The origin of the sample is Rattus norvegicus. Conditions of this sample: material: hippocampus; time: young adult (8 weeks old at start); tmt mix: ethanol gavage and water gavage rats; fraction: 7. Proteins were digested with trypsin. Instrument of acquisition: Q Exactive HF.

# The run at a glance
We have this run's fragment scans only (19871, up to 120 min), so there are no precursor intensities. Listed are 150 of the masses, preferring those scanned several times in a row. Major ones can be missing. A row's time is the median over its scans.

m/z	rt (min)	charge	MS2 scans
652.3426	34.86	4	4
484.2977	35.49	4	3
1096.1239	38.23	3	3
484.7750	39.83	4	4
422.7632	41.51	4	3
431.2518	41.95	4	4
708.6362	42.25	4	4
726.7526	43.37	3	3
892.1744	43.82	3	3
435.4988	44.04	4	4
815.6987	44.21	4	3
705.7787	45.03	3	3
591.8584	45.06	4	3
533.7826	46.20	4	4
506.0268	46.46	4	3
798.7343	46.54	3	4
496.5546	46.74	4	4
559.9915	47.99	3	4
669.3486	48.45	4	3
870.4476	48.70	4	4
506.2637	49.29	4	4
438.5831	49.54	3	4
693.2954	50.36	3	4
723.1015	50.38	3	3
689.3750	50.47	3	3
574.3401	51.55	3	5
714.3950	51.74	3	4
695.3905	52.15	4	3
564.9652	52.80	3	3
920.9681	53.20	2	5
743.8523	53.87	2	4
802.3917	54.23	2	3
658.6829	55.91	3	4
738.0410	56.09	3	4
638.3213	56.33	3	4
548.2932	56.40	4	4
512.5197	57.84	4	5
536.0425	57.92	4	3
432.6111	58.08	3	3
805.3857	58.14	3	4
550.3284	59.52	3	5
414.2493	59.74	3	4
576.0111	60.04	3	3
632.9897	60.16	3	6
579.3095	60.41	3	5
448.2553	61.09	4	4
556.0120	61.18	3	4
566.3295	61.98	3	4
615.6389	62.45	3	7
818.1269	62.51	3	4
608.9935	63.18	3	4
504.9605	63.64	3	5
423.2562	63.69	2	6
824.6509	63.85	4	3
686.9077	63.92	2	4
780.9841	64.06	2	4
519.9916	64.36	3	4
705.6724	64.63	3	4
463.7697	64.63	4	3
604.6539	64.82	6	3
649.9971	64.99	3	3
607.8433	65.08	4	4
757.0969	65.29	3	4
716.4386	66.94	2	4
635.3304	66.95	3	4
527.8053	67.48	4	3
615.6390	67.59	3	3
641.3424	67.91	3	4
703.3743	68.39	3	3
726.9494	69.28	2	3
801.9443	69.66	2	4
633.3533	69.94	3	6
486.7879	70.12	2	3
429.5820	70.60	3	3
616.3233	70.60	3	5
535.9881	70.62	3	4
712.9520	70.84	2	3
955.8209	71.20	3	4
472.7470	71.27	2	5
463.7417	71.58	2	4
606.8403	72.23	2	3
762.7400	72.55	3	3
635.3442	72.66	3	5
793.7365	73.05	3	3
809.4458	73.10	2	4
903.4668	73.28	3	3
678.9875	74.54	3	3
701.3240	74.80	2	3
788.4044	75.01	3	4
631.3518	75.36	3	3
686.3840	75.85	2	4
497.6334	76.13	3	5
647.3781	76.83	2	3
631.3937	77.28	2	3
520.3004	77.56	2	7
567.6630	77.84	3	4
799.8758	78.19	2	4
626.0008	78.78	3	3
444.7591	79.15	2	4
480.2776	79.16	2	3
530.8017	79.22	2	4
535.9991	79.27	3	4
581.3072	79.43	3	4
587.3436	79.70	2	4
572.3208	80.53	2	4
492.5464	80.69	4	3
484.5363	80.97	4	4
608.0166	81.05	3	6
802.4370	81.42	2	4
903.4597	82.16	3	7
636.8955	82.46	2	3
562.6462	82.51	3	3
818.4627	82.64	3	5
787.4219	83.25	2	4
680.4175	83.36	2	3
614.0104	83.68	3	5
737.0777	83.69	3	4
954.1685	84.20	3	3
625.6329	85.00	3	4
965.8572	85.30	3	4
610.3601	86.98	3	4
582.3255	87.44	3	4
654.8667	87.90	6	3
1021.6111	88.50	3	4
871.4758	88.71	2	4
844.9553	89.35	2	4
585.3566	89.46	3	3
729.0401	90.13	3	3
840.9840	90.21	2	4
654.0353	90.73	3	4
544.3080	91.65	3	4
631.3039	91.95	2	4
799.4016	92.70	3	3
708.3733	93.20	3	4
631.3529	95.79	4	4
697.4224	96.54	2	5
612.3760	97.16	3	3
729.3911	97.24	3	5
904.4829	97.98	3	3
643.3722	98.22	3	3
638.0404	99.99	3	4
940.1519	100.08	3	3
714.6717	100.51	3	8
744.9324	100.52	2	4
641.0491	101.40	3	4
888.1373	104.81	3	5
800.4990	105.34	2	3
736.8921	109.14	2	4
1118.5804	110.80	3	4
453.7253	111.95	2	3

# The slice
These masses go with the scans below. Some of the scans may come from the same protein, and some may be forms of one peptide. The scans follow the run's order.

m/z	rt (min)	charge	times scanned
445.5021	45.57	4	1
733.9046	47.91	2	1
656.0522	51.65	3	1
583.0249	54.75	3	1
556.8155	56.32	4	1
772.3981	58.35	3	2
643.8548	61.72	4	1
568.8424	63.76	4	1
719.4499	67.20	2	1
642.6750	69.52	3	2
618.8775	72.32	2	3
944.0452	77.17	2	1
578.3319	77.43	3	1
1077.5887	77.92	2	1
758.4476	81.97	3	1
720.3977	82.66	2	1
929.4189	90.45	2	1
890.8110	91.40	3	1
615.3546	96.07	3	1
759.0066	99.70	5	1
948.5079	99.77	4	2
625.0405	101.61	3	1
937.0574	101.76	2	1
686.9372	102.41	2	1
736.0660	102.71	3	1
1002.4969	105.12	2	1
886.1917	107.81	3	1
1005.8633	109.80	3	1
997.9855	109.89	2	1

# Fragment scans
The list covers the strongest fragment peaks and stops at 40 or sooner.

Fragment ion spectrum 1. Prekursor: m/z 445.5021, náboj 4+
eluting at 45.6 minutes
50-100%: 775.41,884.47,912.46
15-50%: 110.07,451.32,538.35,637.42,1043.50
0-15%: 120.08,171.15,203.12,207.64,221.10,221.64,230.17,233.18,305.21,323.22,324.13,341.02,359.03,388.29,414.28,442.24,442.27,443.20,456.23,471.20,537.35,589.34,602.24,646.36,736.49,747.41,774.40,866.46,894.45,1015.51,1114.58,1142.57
ID: (tmtpro)-HFGEHMVVSK(tmtpro) (99%)
Fragment ions: 912.46 [b5], 884.47 [a5], 775.41 [b4], 110.07 [Imm-H], 538.35 [y2], 637.42 [y3], 451.32 [y1], 1043.50 [b6], 442.27 [b1], 646.36 [b3], 1015.51 [a6], 747.41 [a4], 120.08 [Imm-F], 1114.58 [a7], 305.21 [intact tag], 589.34 [b2], 1142.57 [b7], 221.64 [b1(2+)], 736.49 [y4], 414.28 [a1], 324.13 [internal GEH], 894.45 [b5-18], 471.20 [internal FGEH]

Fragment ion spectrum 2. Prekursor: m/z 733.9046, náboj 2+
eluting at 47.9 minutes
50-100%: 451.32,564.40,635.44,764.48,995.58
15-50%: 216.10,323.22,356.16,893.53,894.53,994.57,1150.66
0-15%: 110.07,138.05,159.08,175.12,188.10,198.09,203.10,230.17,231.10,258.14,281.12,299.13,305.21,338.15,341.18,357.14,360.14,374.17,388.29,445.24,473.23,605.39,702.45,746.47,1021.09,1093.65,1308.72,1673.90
ID: NTTGVTEEALK(tmtpro) (99%)
Fragment ions: 451.32 [y1], 564.40 [y2], 635.44 [y3], 764.48 [y4], 994.57 [y6], 216.10 [b2], 356.16 [b4-18], 893.53 [y5], 1150.66 [y8], 305.21 [intact tag], 188.10 [a2], 374.17 [b4], 299.13 [b3-18], 746.47 [y4-18], 258.14 [internal TGV], 1093.65 [y7], 445.24 [a5], 473.23 [b5], 231.10 [internal TE], 360.14 [internal TEE], 198.09 [b2-18], 159.08 [internal TG], 357.14 [b4-17], 203.10 [internal TT]

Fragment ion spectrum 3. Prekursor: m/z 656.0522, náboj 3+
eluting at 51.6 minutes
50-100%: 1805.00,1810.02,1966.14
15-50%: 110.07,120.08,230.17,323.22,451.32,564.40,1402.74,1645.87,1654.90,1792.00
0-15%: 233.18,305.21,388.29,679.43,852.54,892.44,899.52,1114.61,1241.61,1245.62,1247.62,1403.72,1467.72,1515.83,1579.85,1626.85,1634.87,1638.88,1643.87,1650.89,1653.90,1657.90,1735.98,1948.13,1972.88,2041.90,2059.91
ID: (tmtpro)-K(tmtpro)DNTGYDLK(tmtpro) (99%)
Fragment ions: 1966.14 [precursor], 1402.74 [b7], 451.32 [y1], 564.40 [y2], 852.54 [b2], 305.21 [intact tag], 899.52 [y5], 1114.61 [y7], 679.43 [y3], 1515.83 [b8]

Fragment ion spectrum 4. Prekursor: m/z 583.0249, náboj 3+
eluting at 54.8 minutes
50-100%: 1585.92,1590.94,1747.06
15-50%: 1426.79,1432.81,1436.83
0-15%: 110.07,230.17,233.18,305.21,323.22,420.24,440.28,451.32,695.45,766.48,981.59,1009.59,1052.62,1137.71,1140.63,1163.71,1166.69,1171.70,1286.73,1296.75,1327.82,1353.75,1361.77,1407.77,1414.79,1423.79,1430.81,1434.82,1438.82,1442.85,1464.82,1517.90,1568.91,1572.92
ID: (tmtpro)-DK(tmtpro)EALMK(tmtpro) (90%)
Fragment ions: 1747.06 [precursor], 451.32 [y1], 1052.62 [b4], 981.59 [b3], 1327.82 [y6], 420.24 [b1], 305.21 [intact tag], 1296.75 [b6], 766.48 [y4], 695.45 [y3]

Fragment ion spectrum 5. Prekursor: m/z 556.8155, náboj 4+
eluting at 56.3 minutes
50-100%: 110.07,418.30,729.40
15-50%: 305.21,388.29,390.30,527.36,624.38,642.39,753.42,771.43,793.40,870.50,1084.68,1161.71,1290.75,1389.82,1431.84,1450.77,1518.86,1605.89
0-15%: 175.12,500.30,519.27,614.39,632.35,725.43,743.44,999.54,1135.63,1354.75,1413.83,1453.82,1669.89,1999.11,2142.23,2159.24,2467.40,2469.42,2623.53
ID: (tmtpro)-LHSEVEK(tmtpro)PLM(ox)NFR (99%)
Fragment ions: 110.07 [Imm-H], 418.30 [b1], 729.40 [y6-64], 771.43 [b4], 1605.89 [y11-64], 793.40 [y6], 642.39 [b3], 1431.84 [b7], 753.42 [b4-18], 1389.82 [y9-64], 1290.75 [y8-64], 305.21 [intact tag], 527.36 [a2], 1518.86 [y10-64], 624.38 [b3-18], 1161.71 [y7-64], 390.30 [a1], 870.50 [b5], 1669.89 [y11], 999.54 [b6], 1354.75 [y8], 743.44 [a4], 1413.83 [b7-18], 614.39 [a3], 1453.82 [y9], 175.12 [y1], 519.27 [y4-64], 632.35 [y5-64]

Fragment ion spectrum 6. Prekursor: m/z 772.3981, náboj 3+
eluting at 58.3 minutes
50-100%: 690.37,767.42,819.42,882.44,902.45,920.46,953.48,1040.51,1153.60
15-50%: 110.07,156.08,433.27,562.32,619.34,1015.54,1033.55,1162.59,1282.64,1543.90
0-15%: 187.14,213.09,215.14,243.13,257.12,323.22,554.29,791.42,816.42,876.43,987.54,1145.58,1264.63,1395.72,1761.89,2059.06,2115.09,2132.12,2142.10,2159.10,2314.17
ID: (tmtpro)-QEGAETLELSADGRPVTTH (99%)
Fragment ions: 1040.51 [y10], 920.46 [b6], 902.45 [b6-18], 819.42 [b5], 690.37 [b4], 882.44 [y8], 1153.60 [y11], 953.48 [y9], 767.42 [y7], 156.08 [y1], 1162.59 [b8], 619.34 [b3], 1282.64 [y12], 1015.54 [b7-18], 110.07 [Imm-H], 1033.55 [b7], 562.32 [b2], 433.27 [b1], 1264.63 [y12-18], 215.14 [internal TL], 1395.72 [y13], 243.13 [internal LE], 257.12 [y2], 1761.89 [b14], 2142.10 [b18-18], 554.29 [y5], 187.14 [internal TL-28], 791.42 [a5], 2059.06 [b17]

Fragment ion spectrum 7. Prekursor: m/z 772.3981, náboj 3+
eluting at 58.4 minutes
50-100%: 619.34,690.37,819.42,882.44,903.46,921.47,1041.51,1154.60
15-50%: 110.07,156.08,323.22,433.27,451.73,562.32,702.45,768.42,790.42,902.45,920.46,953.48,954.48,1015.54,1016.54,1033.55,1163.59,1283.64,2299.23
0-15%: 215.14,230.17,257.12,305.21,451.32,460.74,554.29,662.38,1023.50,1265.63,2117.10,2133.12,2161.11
Same precursor as scan 6 and at about the same time. Shared peaks include that scan's b5, b6, b7, y1, y2, y5, y8 and y9.
ID: (tmtpro)-QEGAETLELSADGRPVTTH (99%)
Fragment ions: 819.42 [b5], 690.37 [b4], 921.47 [b15-17(2+)], 882.44 [y8], 619.34 [b3], 156.08 [y1], 110.07 [Imm-H], 920.46 [b6], 1033.55 [b7], 902.45 [b6-18], 433.27 [b1], 953.48 [y9], 1016.54 [b7-18 M+1], 562.32 [b2], 1015.54 [b7-18], 257.12 [y2], 305.21 [intact tag], 554.29 [y5], 215.14 [internal TL], 662.38 [a4]

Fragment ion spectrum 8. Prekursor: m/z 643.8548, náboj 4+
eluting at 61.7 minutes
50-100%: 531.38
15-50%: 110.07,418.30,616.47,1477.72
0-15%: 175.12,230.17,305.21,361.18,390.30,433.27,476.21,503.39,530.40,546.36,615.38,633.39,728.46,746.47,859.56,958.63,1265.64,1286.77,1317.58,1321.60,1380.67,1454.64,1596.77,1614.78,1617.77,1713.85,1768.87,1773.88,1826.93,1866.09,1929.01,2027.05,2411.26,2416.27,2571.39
ID: (tmtpro)-QLSILVHPDK(tmtpro)NQDDADR (99%)
Fragment ions: 1477.72 [y10], 110.07 [Imm-H], 859.56 [b5], 746.47 [b4], 1614.78 [y11], 633.39 [b3], 958.63 [b6], 615.38 [b3-18], 175.12 [y1], 305.21 [intact tag], 1265.64 [y8], 361.18 [y3], 728.46 [b4-18], 1713.85 [y12], 476.21 [y4], 1596.77 [y11-18], 433.27 [b1], 1380.67 [y9], 546.36 [b2], 1826.93 [y13], 2027.05 [y15]

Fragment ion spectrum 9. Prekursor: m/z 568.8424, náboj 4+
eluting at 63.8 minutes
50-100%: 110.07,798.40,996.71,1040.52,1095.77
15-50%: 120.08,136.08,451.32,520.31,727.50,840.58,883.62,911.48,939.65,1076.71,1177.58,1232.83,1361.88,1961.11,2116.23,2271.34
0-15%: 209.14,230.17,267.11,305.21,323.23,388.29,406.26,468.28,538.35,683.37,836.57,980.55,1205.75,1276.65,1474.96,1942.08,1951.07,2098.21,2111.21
ID: (tmtpro)-TNYDIEHVIK(tmtpro)K(tmtpro) (99%)
Fragment ions: 798.40 [b4], 110.07 [Imm-H], 1040.52 [b6], 996.71 [y3], 1095.77 [y4], 1232.83 [y5], 1177.58 [b7], 451.32 [y1], 520.31 [b2], 136.08 [Imm-Y], 911.48 [b5], 883.62 [y2], 1361.88 [y6], 683.37 [b3], 305.21 [intact tag], 1276.65 [b8], 267.11 [internal EH], 406.26 [b1], 1474.96 [y7]

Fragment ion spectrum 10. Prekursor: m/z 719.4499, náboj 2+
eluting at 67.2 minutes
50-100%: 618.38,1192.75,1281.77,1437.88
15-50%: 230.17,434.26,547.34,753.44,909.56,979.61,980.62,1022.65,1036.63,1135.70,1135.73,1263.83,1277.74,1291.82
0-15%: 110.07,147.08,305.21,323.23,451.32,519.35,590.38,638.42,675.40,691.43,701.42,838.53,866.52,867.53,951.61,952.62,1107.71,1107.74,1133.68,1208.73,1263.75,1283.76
ID: (tmtpro)-GK(tmtpro)DLIGVQ (95%)
Fragment ions: 1192.75 [b6], 909.56 [b3], 1291.82 [b7], 1135.73 [b5], 1022.65 [b4], 1263.83 [a7], 1107.74 [a5], 147.08 [y1], 305.21 [intact tag]

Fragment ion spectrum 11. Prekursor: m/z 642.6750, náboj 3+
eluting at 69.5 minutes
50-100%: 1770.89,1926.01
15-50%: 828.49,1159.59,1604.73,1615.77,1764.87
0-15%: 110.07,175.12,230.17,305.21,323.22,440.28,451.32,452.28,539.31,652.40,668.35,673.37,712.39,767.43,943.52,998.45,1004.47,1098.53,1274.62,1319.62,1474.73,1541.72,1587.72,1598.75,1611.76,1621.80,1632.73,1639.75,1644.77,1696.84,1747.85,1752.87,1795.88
ID: not identified

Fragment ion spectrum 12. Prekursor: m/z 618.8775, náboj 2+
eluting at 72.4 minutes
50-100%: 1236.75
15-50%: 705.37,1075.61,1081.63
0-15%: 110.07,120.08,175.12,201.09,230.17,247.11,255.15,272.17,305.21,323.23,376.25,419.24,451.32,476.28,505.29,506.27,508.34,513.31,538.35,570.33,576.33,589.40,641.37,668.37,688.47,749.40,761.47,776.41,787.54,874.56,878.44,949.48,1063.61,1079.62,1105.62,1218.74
ID: (tmtpro)-TILEITSR (50%); or another sequence or form (50%)
Fragment ions: 1236.75 [precursor], 761.47 [b4], 175.12 [y1], 305.21 [intact tag], 476.28 [y4], 874.56 [b5]

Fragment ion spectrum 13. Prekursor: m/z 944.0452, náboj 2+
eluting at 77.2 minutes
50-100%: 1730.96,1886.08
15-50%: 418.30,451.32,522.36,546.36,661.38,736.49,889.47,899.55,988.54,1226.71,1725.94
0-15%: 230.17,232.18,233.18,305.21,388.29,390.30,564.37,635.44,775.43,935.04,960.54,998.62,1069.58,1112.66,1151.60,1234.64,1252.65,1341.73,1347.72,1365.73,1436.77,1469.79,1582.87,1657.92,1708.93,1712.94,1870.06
ID: (tmtpro)-LQN(deam)NNVYTIAK(tmtpro) (99%)
Fragment ions: 661.38 [b3], 522.36 [y2], 1226.71 [y8], 418.30 [b1], 899.55 [y5], 451.32 [y1], 988.54 [b6], 736.49 [y4], 546.36 [b2], 889.47 [b5], 1151.60 [b7], 635.44 [y3], 1341.73 [y9], 1252.65 [b8], 305.21 [intact tag], 1436.77 [b10], 1365.73 [b9], 1234.64 [b8-18], 390.30 [a1], 1469.79 [y10], 775.43 [b4], 960.54 [a6], 1112.66 [y7], 935.04 [precursor-18(2+)], 998.62 [y6], 1347.72 [b9-18]

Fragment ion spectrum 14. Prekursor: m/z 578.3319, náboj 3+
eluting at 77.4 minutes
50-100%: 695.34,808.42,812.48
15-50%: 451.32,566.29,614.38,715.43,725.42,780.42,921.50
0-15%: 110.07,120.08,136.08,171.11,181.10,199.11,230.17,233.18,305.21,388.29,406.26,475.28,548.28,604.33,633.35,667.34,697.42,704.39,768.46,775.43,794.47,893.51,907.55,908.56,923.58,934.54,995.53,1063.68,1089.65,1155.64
ID: (tmtpro)-TC(cam)ELLPTYK(tmtpro) (99%)
Fragment ions: 695.34 [b3], 808.42 [b4], 812.48 [y4], 614.38 [y2], 715.43 [y3], 451.32 [y1], 921.50 [b5], 780.42 [a4], 566.29 [b2], 171.11 [internal PT-28], 667.34 [a3], 406.26 [b1], 199.11 [internal PT], 794.47 [y4-18], 305.21 [intact tag], 136.08 [Imm-Y], 893.51 [a5], 181.10 [internal PT-18], 548.28 [b2-18], 907.55 [y5-18], 697.42 [y3-18]

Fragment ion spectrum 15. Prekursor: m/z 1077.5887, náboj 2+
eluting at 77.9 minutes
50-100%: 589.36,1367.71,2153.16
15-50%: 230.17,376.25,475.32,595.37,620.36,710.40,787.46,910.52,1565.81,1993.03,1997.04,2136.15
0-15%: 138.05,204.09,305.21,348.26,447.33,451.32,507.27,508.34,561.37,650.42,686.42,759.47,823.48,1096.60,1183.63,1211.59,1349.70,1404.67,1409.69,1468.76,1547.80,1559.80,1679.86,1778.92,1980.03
ID: (tmtpro)-AVNPTPSSWSLDSGK(tmtpro) (99%)
Fragment ions: 1367.71 [y10], 589.36 [b3], 1565.81 [y12], 376.25 [b1], 787.46 [b5], 595.37 [y3], 475.32 [b2], 910.52 [y6], 710.40 [y4], 451.32 [y1], 508.34 [y2], 1679.86 [y13], 1096.60 [y7], 305.21 [intact tag], 823.48 [y5], 1559.80 [b12], 348.26 [a1], 1183.63 [y8], 759.47 [a5], 1547.80 [y12-18], 561.37 [a3], 1468.76 [y11], 447.33 [a2], 686.42 [b4], 1349.70 [y10-18], 1778.92 [y14]

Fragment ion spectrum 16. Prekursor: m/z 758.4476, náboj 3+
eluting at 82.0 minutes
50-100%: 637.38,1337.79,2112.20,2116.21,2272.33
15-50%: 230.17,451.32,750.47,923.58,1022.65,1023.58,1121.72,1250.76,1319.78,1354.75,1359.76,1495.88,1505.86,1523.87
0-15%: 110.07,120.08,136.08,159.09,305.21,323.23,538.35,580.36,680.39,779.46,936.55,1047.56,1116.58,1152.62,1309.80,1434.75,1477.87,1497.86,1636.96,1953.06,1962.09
ID: (tmtpro)-K(tmtpro)ADVVESWIGEK(tmtpro) (99%)
Fragment ions: 637.38 [y3], 1337.79 [b7], 923.58 [b3], 1250.76 [b6], 750.47 [y4], 1319.78 [b7-18], 1121.72 [b5], 1495.88 [a8], 451.32 [y1], 1022.65 [b4], 1023.58 [y6], 1523.87 [b8], 1505.86 [b8-18], 305.21 [intact tag], 936.55 [y5], 1152.62 [y7], 1636.96 [b9], 580.36 [y2], 159.09 [Imm-W], 1309.80 [a7]

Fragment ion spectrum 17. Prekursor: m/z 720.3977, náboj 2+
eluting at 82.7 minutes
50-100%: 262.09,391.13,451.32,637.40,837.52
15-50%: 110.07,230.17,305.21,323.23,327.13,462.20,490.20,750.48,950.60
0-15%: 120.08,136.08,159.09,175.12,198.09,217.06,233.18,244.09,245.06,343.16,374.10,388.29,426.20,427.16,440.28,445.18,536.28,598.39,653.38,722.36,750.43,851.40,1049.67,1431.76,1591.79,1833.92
ID: M(ox)NEVISLWK(tmtpro) (99%)
Fragment ions: 391.13 [b3], 637.40 [y2], 451.32 [y1], 837.52 [y4], 262.09 [b2], 950.60 [y5], 490.20 [b4], 750.48 [y3], 327.13 [b3-64], 305.21 [intact tag], 462.20 [a4], 159.09 [Imm-W], 245.06 [b2-17], 1049.67 [y6], 198.09 [b2-64], 374.10 [b3-17], 343.16 [internal NEV], 426.20 [b4-64], 244.09 [internal NE]

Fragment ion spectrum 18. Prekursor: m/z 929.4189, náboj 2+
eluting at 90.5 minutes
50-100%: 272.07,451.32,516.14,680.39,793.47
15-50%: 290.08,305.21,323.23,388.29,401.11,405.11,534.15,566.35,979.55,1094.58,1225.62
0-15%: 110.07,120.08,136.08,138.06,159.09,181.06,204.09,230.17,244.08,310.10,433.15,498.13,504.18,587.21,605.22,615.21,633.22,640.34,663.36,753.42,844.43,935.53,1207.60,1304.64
ID: EC(cam)EDVMDWINDK(tmtpro) (99%)
Fragment ions: 680.39 [y3], 451.32 [y1], 793.47 [y4], 516.14 [b4-18], 272.07 [b2-18], 979.55 [y5], 1094.58 [y6], 1225.62 [y7], 566.35 [y2], 290.08 [b2], 405.11 [internal C(cam)ED], 401.11 [b3-18], 305.21 [intact tag], 534.15 [b4], 159.09 [Imm-W], 615.21 [b5-18], 633.22 [b5], 605.22 [a5], 504.18 [internal C(cam)EDV], 663.36 [y3-17], 433.15 [internal MDW]

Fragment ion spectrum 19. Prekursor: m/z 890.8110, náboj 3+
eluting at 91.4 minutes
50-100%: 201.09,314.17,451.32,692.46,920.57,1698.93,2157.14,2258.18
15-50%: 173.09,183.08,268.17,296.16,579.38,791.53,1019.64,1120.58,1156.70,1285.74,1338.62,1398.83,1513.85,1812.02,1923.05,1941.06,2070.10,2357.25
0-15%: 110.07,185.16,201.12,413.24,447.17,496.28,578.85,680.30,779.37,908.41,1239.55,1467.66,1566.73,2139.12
ID: EAIVTSEELGQDLEHVEVLQK(tmtpro) (99%)
Fragment ions: 201.09 [b2], 2258.18 [y17], 920.57 [y5], 1698.93 [y12], 314.17 [b3], 692.46 [y3], 451.32 [y1], 2157.14 [y16], 1019.64 [y6], 1156.70 [y7], 579.38 [y2], 1812.02 [y13], 791.53 [y4], 2357.25 [y18], 1941.06 [y14], 183.08 [b2-18], 173.09 [a2], 1285.74 [y8], 2070.10 [y15], 1513.85 [y10], 296.16 [b3-18], 1398.83 [y9], 1923.05 [y14-18], 201.12 [internal VT], 578.85 [y7(2+)], 2139.12 [y16-18], 110.07 [Imm-H], 496.28 [b5-18], 413.24 [b4], 447.17 [internal TSEE]

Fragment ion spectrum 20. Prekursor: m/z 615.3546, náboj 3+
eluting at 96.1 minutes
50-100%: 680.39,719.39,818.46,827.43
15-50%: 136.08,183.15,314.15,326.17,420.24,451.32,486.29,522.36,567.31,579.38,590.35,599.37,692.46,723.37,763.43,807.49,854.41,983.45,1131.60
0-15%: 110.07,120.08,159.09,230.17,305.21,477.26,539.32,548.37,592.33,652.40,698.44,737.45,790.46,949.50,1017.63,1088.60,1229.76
ID: (tmtpro)-DFIM(ox)PLDLGAK(tmtpro) (99%)
Fragment ions: 680.39 [b3], 827.43 [b4], 579.38 [y3], 567.31 [b2], 451.32 [y1], 326.17 [internal PLD], 807.49 [y5], 763.43 [b4-64], 420.24 [b1], 692.46 [y4], 522.36 [y2], 120.08 [Imm-F], 652.40 [a3], 790.46 [y5-17], 1088.60 [b7-64], 305.21 [intact tag], 1017.63 [y7], 539.32 [a2]

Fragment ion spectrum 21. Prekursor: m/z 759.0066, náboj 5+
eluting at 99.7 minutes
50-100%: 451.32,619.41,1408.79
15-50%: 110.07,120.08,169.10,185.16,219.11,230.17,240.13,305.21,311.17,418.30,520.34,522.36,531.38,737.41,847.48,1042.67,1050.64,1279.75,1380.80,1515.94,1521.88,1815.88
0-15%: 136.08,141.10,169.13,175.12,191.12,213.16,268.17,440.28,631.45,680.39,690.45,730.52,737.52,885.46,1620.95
ID: (tmtpro)-K(tmtpro)PSETQELVQQVLSLATQDSDNPDLRDR (90%)
Fragment ions: 1408.79 [b7], 1521.88 [b8], 1279.75 [b6], 1050.64 [b4], 305.21 [intact tag], 1380.80 [a7], 1815.88 [y16], 737.52 [b1], 885.46 [y7], 175.12 [y1], 1620.95 [b9]

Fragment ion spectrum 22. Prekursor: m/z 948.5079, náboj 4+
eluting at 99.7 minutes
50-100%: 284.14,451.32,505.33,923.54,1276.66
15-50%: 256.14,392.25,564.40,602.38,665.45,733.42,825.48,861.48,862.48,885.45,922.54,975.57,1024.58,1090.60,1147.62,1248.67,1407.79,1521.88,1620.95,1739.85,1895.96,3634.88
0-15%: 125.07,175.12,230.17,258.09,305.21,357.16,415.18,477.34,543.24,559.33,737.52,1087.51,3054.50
Same neutral mass as scan 21, at another charge and at about the same time. Recurring here: that scan's b1, b8, b9, y1 and y7.
ID: (tmtpro)-K(tmtpro)PSETQELVQQVLSLATQDSDNPDLRDR (90%)
Fragment ions: 1521.88 [b8], 885.45 [y7], 1620.95 [b9], 559.33 [y4], 737.52 [b1], 3054.50 [y27], 175.12 [y1], 305.21 [intact tag], 1087.51 [y9]

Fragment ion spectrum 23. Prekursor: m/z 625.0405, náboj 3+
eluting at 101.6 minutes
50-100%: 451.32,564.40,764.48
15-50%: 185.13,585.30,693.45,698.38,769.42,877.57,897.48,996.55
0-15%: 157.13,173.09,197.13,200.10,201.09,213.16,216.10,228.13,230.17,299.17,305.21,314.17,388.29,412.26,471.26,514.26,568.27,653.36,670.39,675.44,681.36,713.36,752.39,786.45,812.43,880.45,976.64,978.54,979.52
ID: LASQANIAQVLAELK(tmtpro) (99%)
Fragment ions: 451.32 [y1], 564.40 [y2], 764.48 [y4], 897.48 [b9], 693.45 [y3], 996.55 [b10], 698.38 [b7], 769.42 [b8], 585.30 [b6], 877.57 [y5], 185.13 [b2], 157.13 [a2], 681.36 [b7-17], 880.45 [b9-17], 675.44 [y3-18], 200.10 [internal QA], 201.09 [internal AE], 979.52 [b10-17], 752.39 [b8-17], 568.27 [b6-17], 299.17 [internal ANI], 173.09 [internal AE-28], 305.21 [intact tag], 670.39 [a7], 314.17 [internal LAE], 471.26 [b5], 216.10 [internal SQ], 412.26 [internal IAQV], 228.13 [internal NI], 976.64 [y6], 978.54 [b10-18], 213.16 [internal VL]

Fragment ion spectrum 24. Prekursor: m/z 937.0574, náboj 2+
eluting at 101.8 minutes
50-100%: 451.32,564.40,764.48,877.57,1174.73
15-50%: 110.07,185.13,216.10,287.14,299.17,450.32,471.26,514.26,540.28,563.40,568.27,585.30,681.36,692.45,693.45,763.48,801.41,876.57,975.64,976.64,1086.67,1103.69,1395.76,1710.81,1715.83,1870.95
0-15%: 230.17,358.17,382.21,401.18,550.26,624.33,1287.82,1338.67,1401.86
Same neutral mass as scan 23, in a different charge state and at about the same time. Recurring here: that scan's b5, b6, y1, y2, y3, y4, y5 and y6.
ID: LASQANIAQVLAELK(tmtpro) (99%)
Fragment ions: 877.57 [y5], 451.32 [y1], 764.48 [y4], 564.40 [y2], 693.45 [y3], 976.64 [y6], 585.30 [b6], 568.27 [b6-17], 216.10 [internal SQ], 299.17 [internal ANI], 185.13 [b2], 681.36 [b7-17], 287.14 [internal ASQ], 471.26 [b5], 382.21 [b4-18], 358.17 [internal ASQA], 401.18 [internal SQAN]

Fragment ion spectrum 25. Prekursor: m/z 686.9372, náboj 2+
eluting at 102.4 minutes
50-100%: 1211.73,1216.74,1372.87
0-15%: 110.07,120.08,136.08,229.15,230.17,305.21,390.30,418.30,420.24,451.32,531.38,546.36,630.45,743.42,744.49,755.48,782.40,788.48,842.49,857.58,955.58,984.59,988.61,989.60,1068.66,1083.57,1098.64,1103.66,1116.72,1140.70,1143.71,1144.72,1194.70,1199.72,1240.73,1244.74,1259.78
ID: (tmtpro)-LIVNLMRPL (99%)
Fragment ions: 1372.87 [precursor], 1144.72 [b7], 955.58 [y8], 744.49 [b4], 418.30 [b1], 531.38 [b2], 229.15 [y2], 842.49 [y7], 857.58 [b5], 630.45 [b3], 305.21 [intact tag], 1116.72 [a7], 988.61 [b6], 390.30 [a1], 743.42 [y6]

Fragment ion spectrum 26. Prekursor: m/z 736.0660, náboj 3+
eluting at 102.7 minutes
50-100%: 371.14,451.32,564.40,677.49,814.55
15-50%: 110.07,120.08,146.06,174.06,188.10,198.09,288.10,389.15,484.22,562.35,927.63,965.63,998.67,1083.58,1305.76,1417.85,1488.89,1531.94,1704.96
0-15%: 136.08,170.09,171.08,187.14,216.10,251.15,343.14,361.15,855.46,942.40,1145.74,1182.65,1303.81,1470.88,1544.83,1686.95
ID: (ac)-MNTLSEANGTFAIHLLK(tmtpro) (99%)
Fragment ions: 814.55 [y4], 564.40 [y2], 371.14 [b3-18], 451.32 [y1], 677.49 [y3], 1704.96 [y13], 198.09 [internal NT-18], 1417.85 [y10], 389.15 [b3], 120.08 [Imm-F], 110.07 [Imm-H], 174.06 [b1], 927.63 [y5], 288.10 [b2], 998.67 [y6], 1488.89 [y11], 146.06 [a1], 188.10 [internal NT-28], 484.22 [b4-18], 1470.88 [y11-18], 1145.74 [y7], 216.10 [internal NT], 1686.95 [y13-18], 251.15 [internal IH], 361.15 [a3], 1303.81 [y9], 942.40 [b9-18]

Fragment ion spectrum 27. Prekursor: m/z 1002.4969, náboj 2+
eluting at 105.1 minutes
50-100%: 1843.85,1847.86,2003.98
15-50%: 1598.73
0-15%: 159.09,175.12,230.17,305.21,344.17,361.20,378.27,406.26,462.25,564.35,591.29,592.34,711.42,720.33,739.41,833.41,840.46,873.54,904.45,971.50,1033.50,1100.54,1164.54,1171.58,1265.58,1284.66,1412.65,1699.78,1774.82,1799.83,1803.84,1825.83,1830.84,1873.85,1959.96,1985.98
ID: (tmtpro)-TWFTMEALEETWR (99%)
Fragment ions: 2003.98 [precursor], 1598.73 [y12], 904.45 [y7], 406.26 [b1], 1265.58 [y10], 1412.65 [y11], 1100.54 [b6], 1171.58 [b7], 591.29 [y4], 175.12 [y1], 840.46 [b4], 462.25 [y3], 739.41 [b3], 1164.54 [y9], 592.34 [b2], 305.21 [intact tag], 1033.50 [y8], 971.50 [b5], 159.09 [Imm-W], 1284.66 [b8], 711.42 [a3], 833.41 [y6], 564.35 [a2], 378.27 [a1], 361.20 [y2], 344.17 [y2-17], 720.33 [y5]

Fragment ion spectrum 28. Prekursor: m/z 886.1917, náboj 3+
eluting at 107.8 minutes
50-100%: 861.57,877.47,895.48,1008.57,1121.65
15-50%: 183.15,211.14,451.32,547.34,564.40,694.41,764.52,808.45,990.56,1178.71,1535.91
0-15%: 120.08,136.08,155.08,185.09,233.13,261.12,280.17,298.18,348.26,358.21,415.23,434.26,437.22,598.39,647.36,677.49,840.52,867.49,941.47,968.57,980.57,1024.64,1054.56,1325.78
ID: (tmtpro)-ELFNSIIPLFGPYPSLLK(tmtpro) (99%)
Fragment ions: 861.57 [y5], 895.48 [b5], 1008.57 [b6], 1121.65 [b7], 877.47 [b5-18], 451.32 [y1], 564.40 [y2], 990.56 [b6-18], 694.41 [b3], 808.45 [b4], 1178.71 [y8], 183.15 [internal IP-28], 1535.91 [y11], 547.34 [b2], 211.14 [internal IP], 764.52 [y4], 120.08 [Imm-F], 980.57 [a6], 677.49 [y3], 233.13 [internal PY-28], 434.26 [b1], 1024.64 [y6], 1325.78 [y9], 261.12 [internal PY], 358.21 [internal PLF], 185.09 [internal PS], 415.23 [internal PLFG], 155.08 [internal GP], 867.49 [a5], 280.17 [internal PSL-18], 298.18 [internal PSL], 136.08 [Imm-Y]

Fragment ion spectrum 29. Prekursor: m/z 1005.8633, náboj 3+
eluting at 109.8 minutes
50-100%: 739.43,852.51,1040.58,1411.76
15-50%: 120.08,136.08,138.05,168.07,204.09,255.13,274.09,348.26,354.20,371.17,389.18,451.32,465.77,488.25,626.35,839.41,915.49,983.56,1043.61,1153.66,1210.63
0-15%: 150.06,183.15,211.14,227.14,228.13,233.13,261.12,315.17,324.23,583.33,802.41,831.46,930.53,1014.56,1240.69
ID: (tmtpro)-YASILMGISNGVGTLSGMVC(cam)PIIVGAM (75%); or (tmtpro)-YASILMGISNGVGTLSGMVC(cam)PLIVGAM (15%)
Fragment ions (top candidate): 1040.58 [b7], 852.51 [b5], 1411.76 [b11], 739.43 [b4], 389.18 [internal MGIS], 983.56 [b6], 1153.66 [b8], 136.08 [Imm-Y], 371.17 [internal C(cam)PI], 626.35 [b3], 183.15 [internal PI-28], 228.13 [internal VGA], 150.06 [y1], 211.14 [internal PI], 324.23 [internal PII], 315.17 [internal ISN], 1240.69 [b9]

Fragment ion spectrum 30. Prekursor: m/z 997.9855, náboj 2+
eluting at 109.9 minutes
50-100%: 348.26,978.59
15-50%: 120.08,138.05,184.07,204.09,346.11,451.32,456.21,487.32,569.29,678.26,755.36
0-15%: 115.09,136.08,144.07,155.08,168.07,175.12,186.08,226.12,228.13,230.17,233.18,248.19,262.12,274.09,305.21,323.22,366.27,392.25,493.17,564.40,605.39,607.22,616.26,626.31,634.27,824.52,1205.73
ID: no reliable match

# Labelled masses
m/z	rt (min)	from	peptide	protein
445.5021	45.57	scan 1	(tmtpro)-HFGEHMVVSK(tmtpro)	Mybbp1a
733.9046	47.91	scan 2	NTTGVTEEALK(tmtpro)	Sptan1
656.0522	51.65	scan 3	(tmtpro)-K(tmtpro)DNTGYDLK(tmtpro)	D2hgdh
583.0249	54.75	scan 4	(tmtpro)-DK(tmtpro)EALMK(tmtpro)	Mybbp1a
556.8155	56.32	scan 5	(tmtpro)-LHSEVEK(tmtpro)PLM(ox)NFR	Gas7
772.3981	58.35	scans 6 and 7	(tmtpro)-QEGAETLELSADGRPVTTH	Slc17a7
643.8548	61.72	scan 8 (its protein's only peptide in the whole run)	(tmtpro)-QLSILVHPDK(tmtpro)NQDDADR	Dnajc8 (rests on one peptide)
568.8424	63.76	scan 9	(tmtpro)-TNYDIEHVIK(tmtpro)K(tmtpro)	Anxa6
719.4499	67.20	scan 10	(tmtpro)-GK(tmtpro)DLIGVQ	Sptan1
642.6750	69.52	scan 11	unknown	-
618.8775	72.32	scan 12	(tmtpro)-TILEITSR (only a guess)	Dock4, if the peptide is right
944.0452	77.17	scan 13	(tmtpro)-LQN(deam)NNVYTIAK(tmtpro)	Ap2b1
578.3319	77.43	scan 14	(tmtpro)-TC(cam)ELLPTYK(tmtpro)	Serpinb9
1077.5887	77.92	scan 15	(tmtpro)-AVNPTPSSWSLDSGK(tmtpro)	Dock4
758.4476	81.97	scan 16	(tmtpro)-K(tmtpro)ADVVESWIGEK(tmtpro)	Sptan1
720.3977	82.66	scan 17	M(ox)NEVISLWK(tmtpro)	Sptan1
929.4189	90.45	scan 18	EC(cam)EDVMDWINDK(tmtpro)	Sptan1
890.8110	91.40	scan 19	EAIVTSEELGQDLEHVEVLQK(tmtpro)	Sptan1
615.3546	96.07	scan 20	(tmtpro)-DFIM(ox)PLDLGAK(tmtpro)	D2hgdh
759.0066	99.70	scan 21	(tmtpro)-K(tmtpro)PSETQELVQQVLSLATQDSDNPDLRDR	Ap2b1
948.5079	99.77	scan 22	(tmtpro)-K(tmtpro)PSETQELVQQVLSLATQDSDNPDLRDR	Ap2b1
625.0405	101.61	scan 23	LASQANIAQVLAELK(tmtpro)	Ap2b1 (or a close relative)
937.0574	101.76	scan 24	LASQANIAQVLAELK(tmtpro)	Ap2b1 (or a close relative)
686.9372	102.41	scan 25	(tmtpro)-LIVNLMRPL	Anxa6
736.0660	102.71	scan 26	(ac)-MNTLSEANGTFAIHLLK(tmtpro)	Serpinb9
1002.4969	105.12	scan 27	(tmtpro)-TWFTMEALEETWR	Sptan1
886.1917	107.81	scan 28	(tmtpro)-ELFNSIIPLFGPYPSLLK(tmtpro)	Dock4
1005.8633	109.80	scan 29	(tmtpro)-YASILMGISNGVGTLSGMVC(cam)PIIVGAM (I or L uncertain)	Slc17a7 (or a close relative)
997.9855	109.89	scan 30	unknown	-

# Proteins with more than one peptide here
- Scans 1 and 4: 2 peptides of Myb-binding protein 1A (Mybbp1a, O35821). These scans cover residues 150-156 and 330-339 of its 1344 residues.
- Scans 2, 10, 16, 17, 18, 19 and 27: 7 peptides of Spectrin alpha chain, non-erythrocytic 1 (Sptan1, P16086). These scans cover residues 157-189, 653-661, 813-820, 1984-1995, 2168-2180 and 2316-2326 of its 2472 residues.
- Scans 3 and 20: 2 peptides of D-2-hydroxyglutarate dehydrogenase, mitochondrial (D2hgdh, P84850). These scans cover residues 199-209 and 258-266 of its 535 residues.
- Scans 6, 7 and 29: 2 peptides of Vesicular glutamate transporter 1 (Slc17a7, Q62634). These scans cover residues 27-45 and 433-459 of its 560 residues. 1 of the peptides could also come from a close relative.
- Scans 9 and 25: 2 peptides of Annexin A6 (Anxa6, P48037). These scans cover residues 85-93 and 570-580 of its 673 residues.
- Scans 13, 21, 22, 23 and 24: 3 peptides of AP-2 complex subunit beta (Ap2b1, P62944). These scans cover residues 345-359, 495-522 and 868-878 of its 937 residues. 1 of the peptides could also come from a close relative.
- Scans 14 and 26: 2 peptides of Serpin family B member 9 (Serpinb9, A0A8I6A0T8). These scans cover residues 23-39 and 119-127 of its 396 residues.
- Scans 15 and 28: 2 peptides of Dedicator of cytokinesis protein 4 (Dock4, A0A8I5ZNR8). These scans cover residues 1129-1146 and 1769-1783 of its 1978 residues. Scan 12 may belong here too.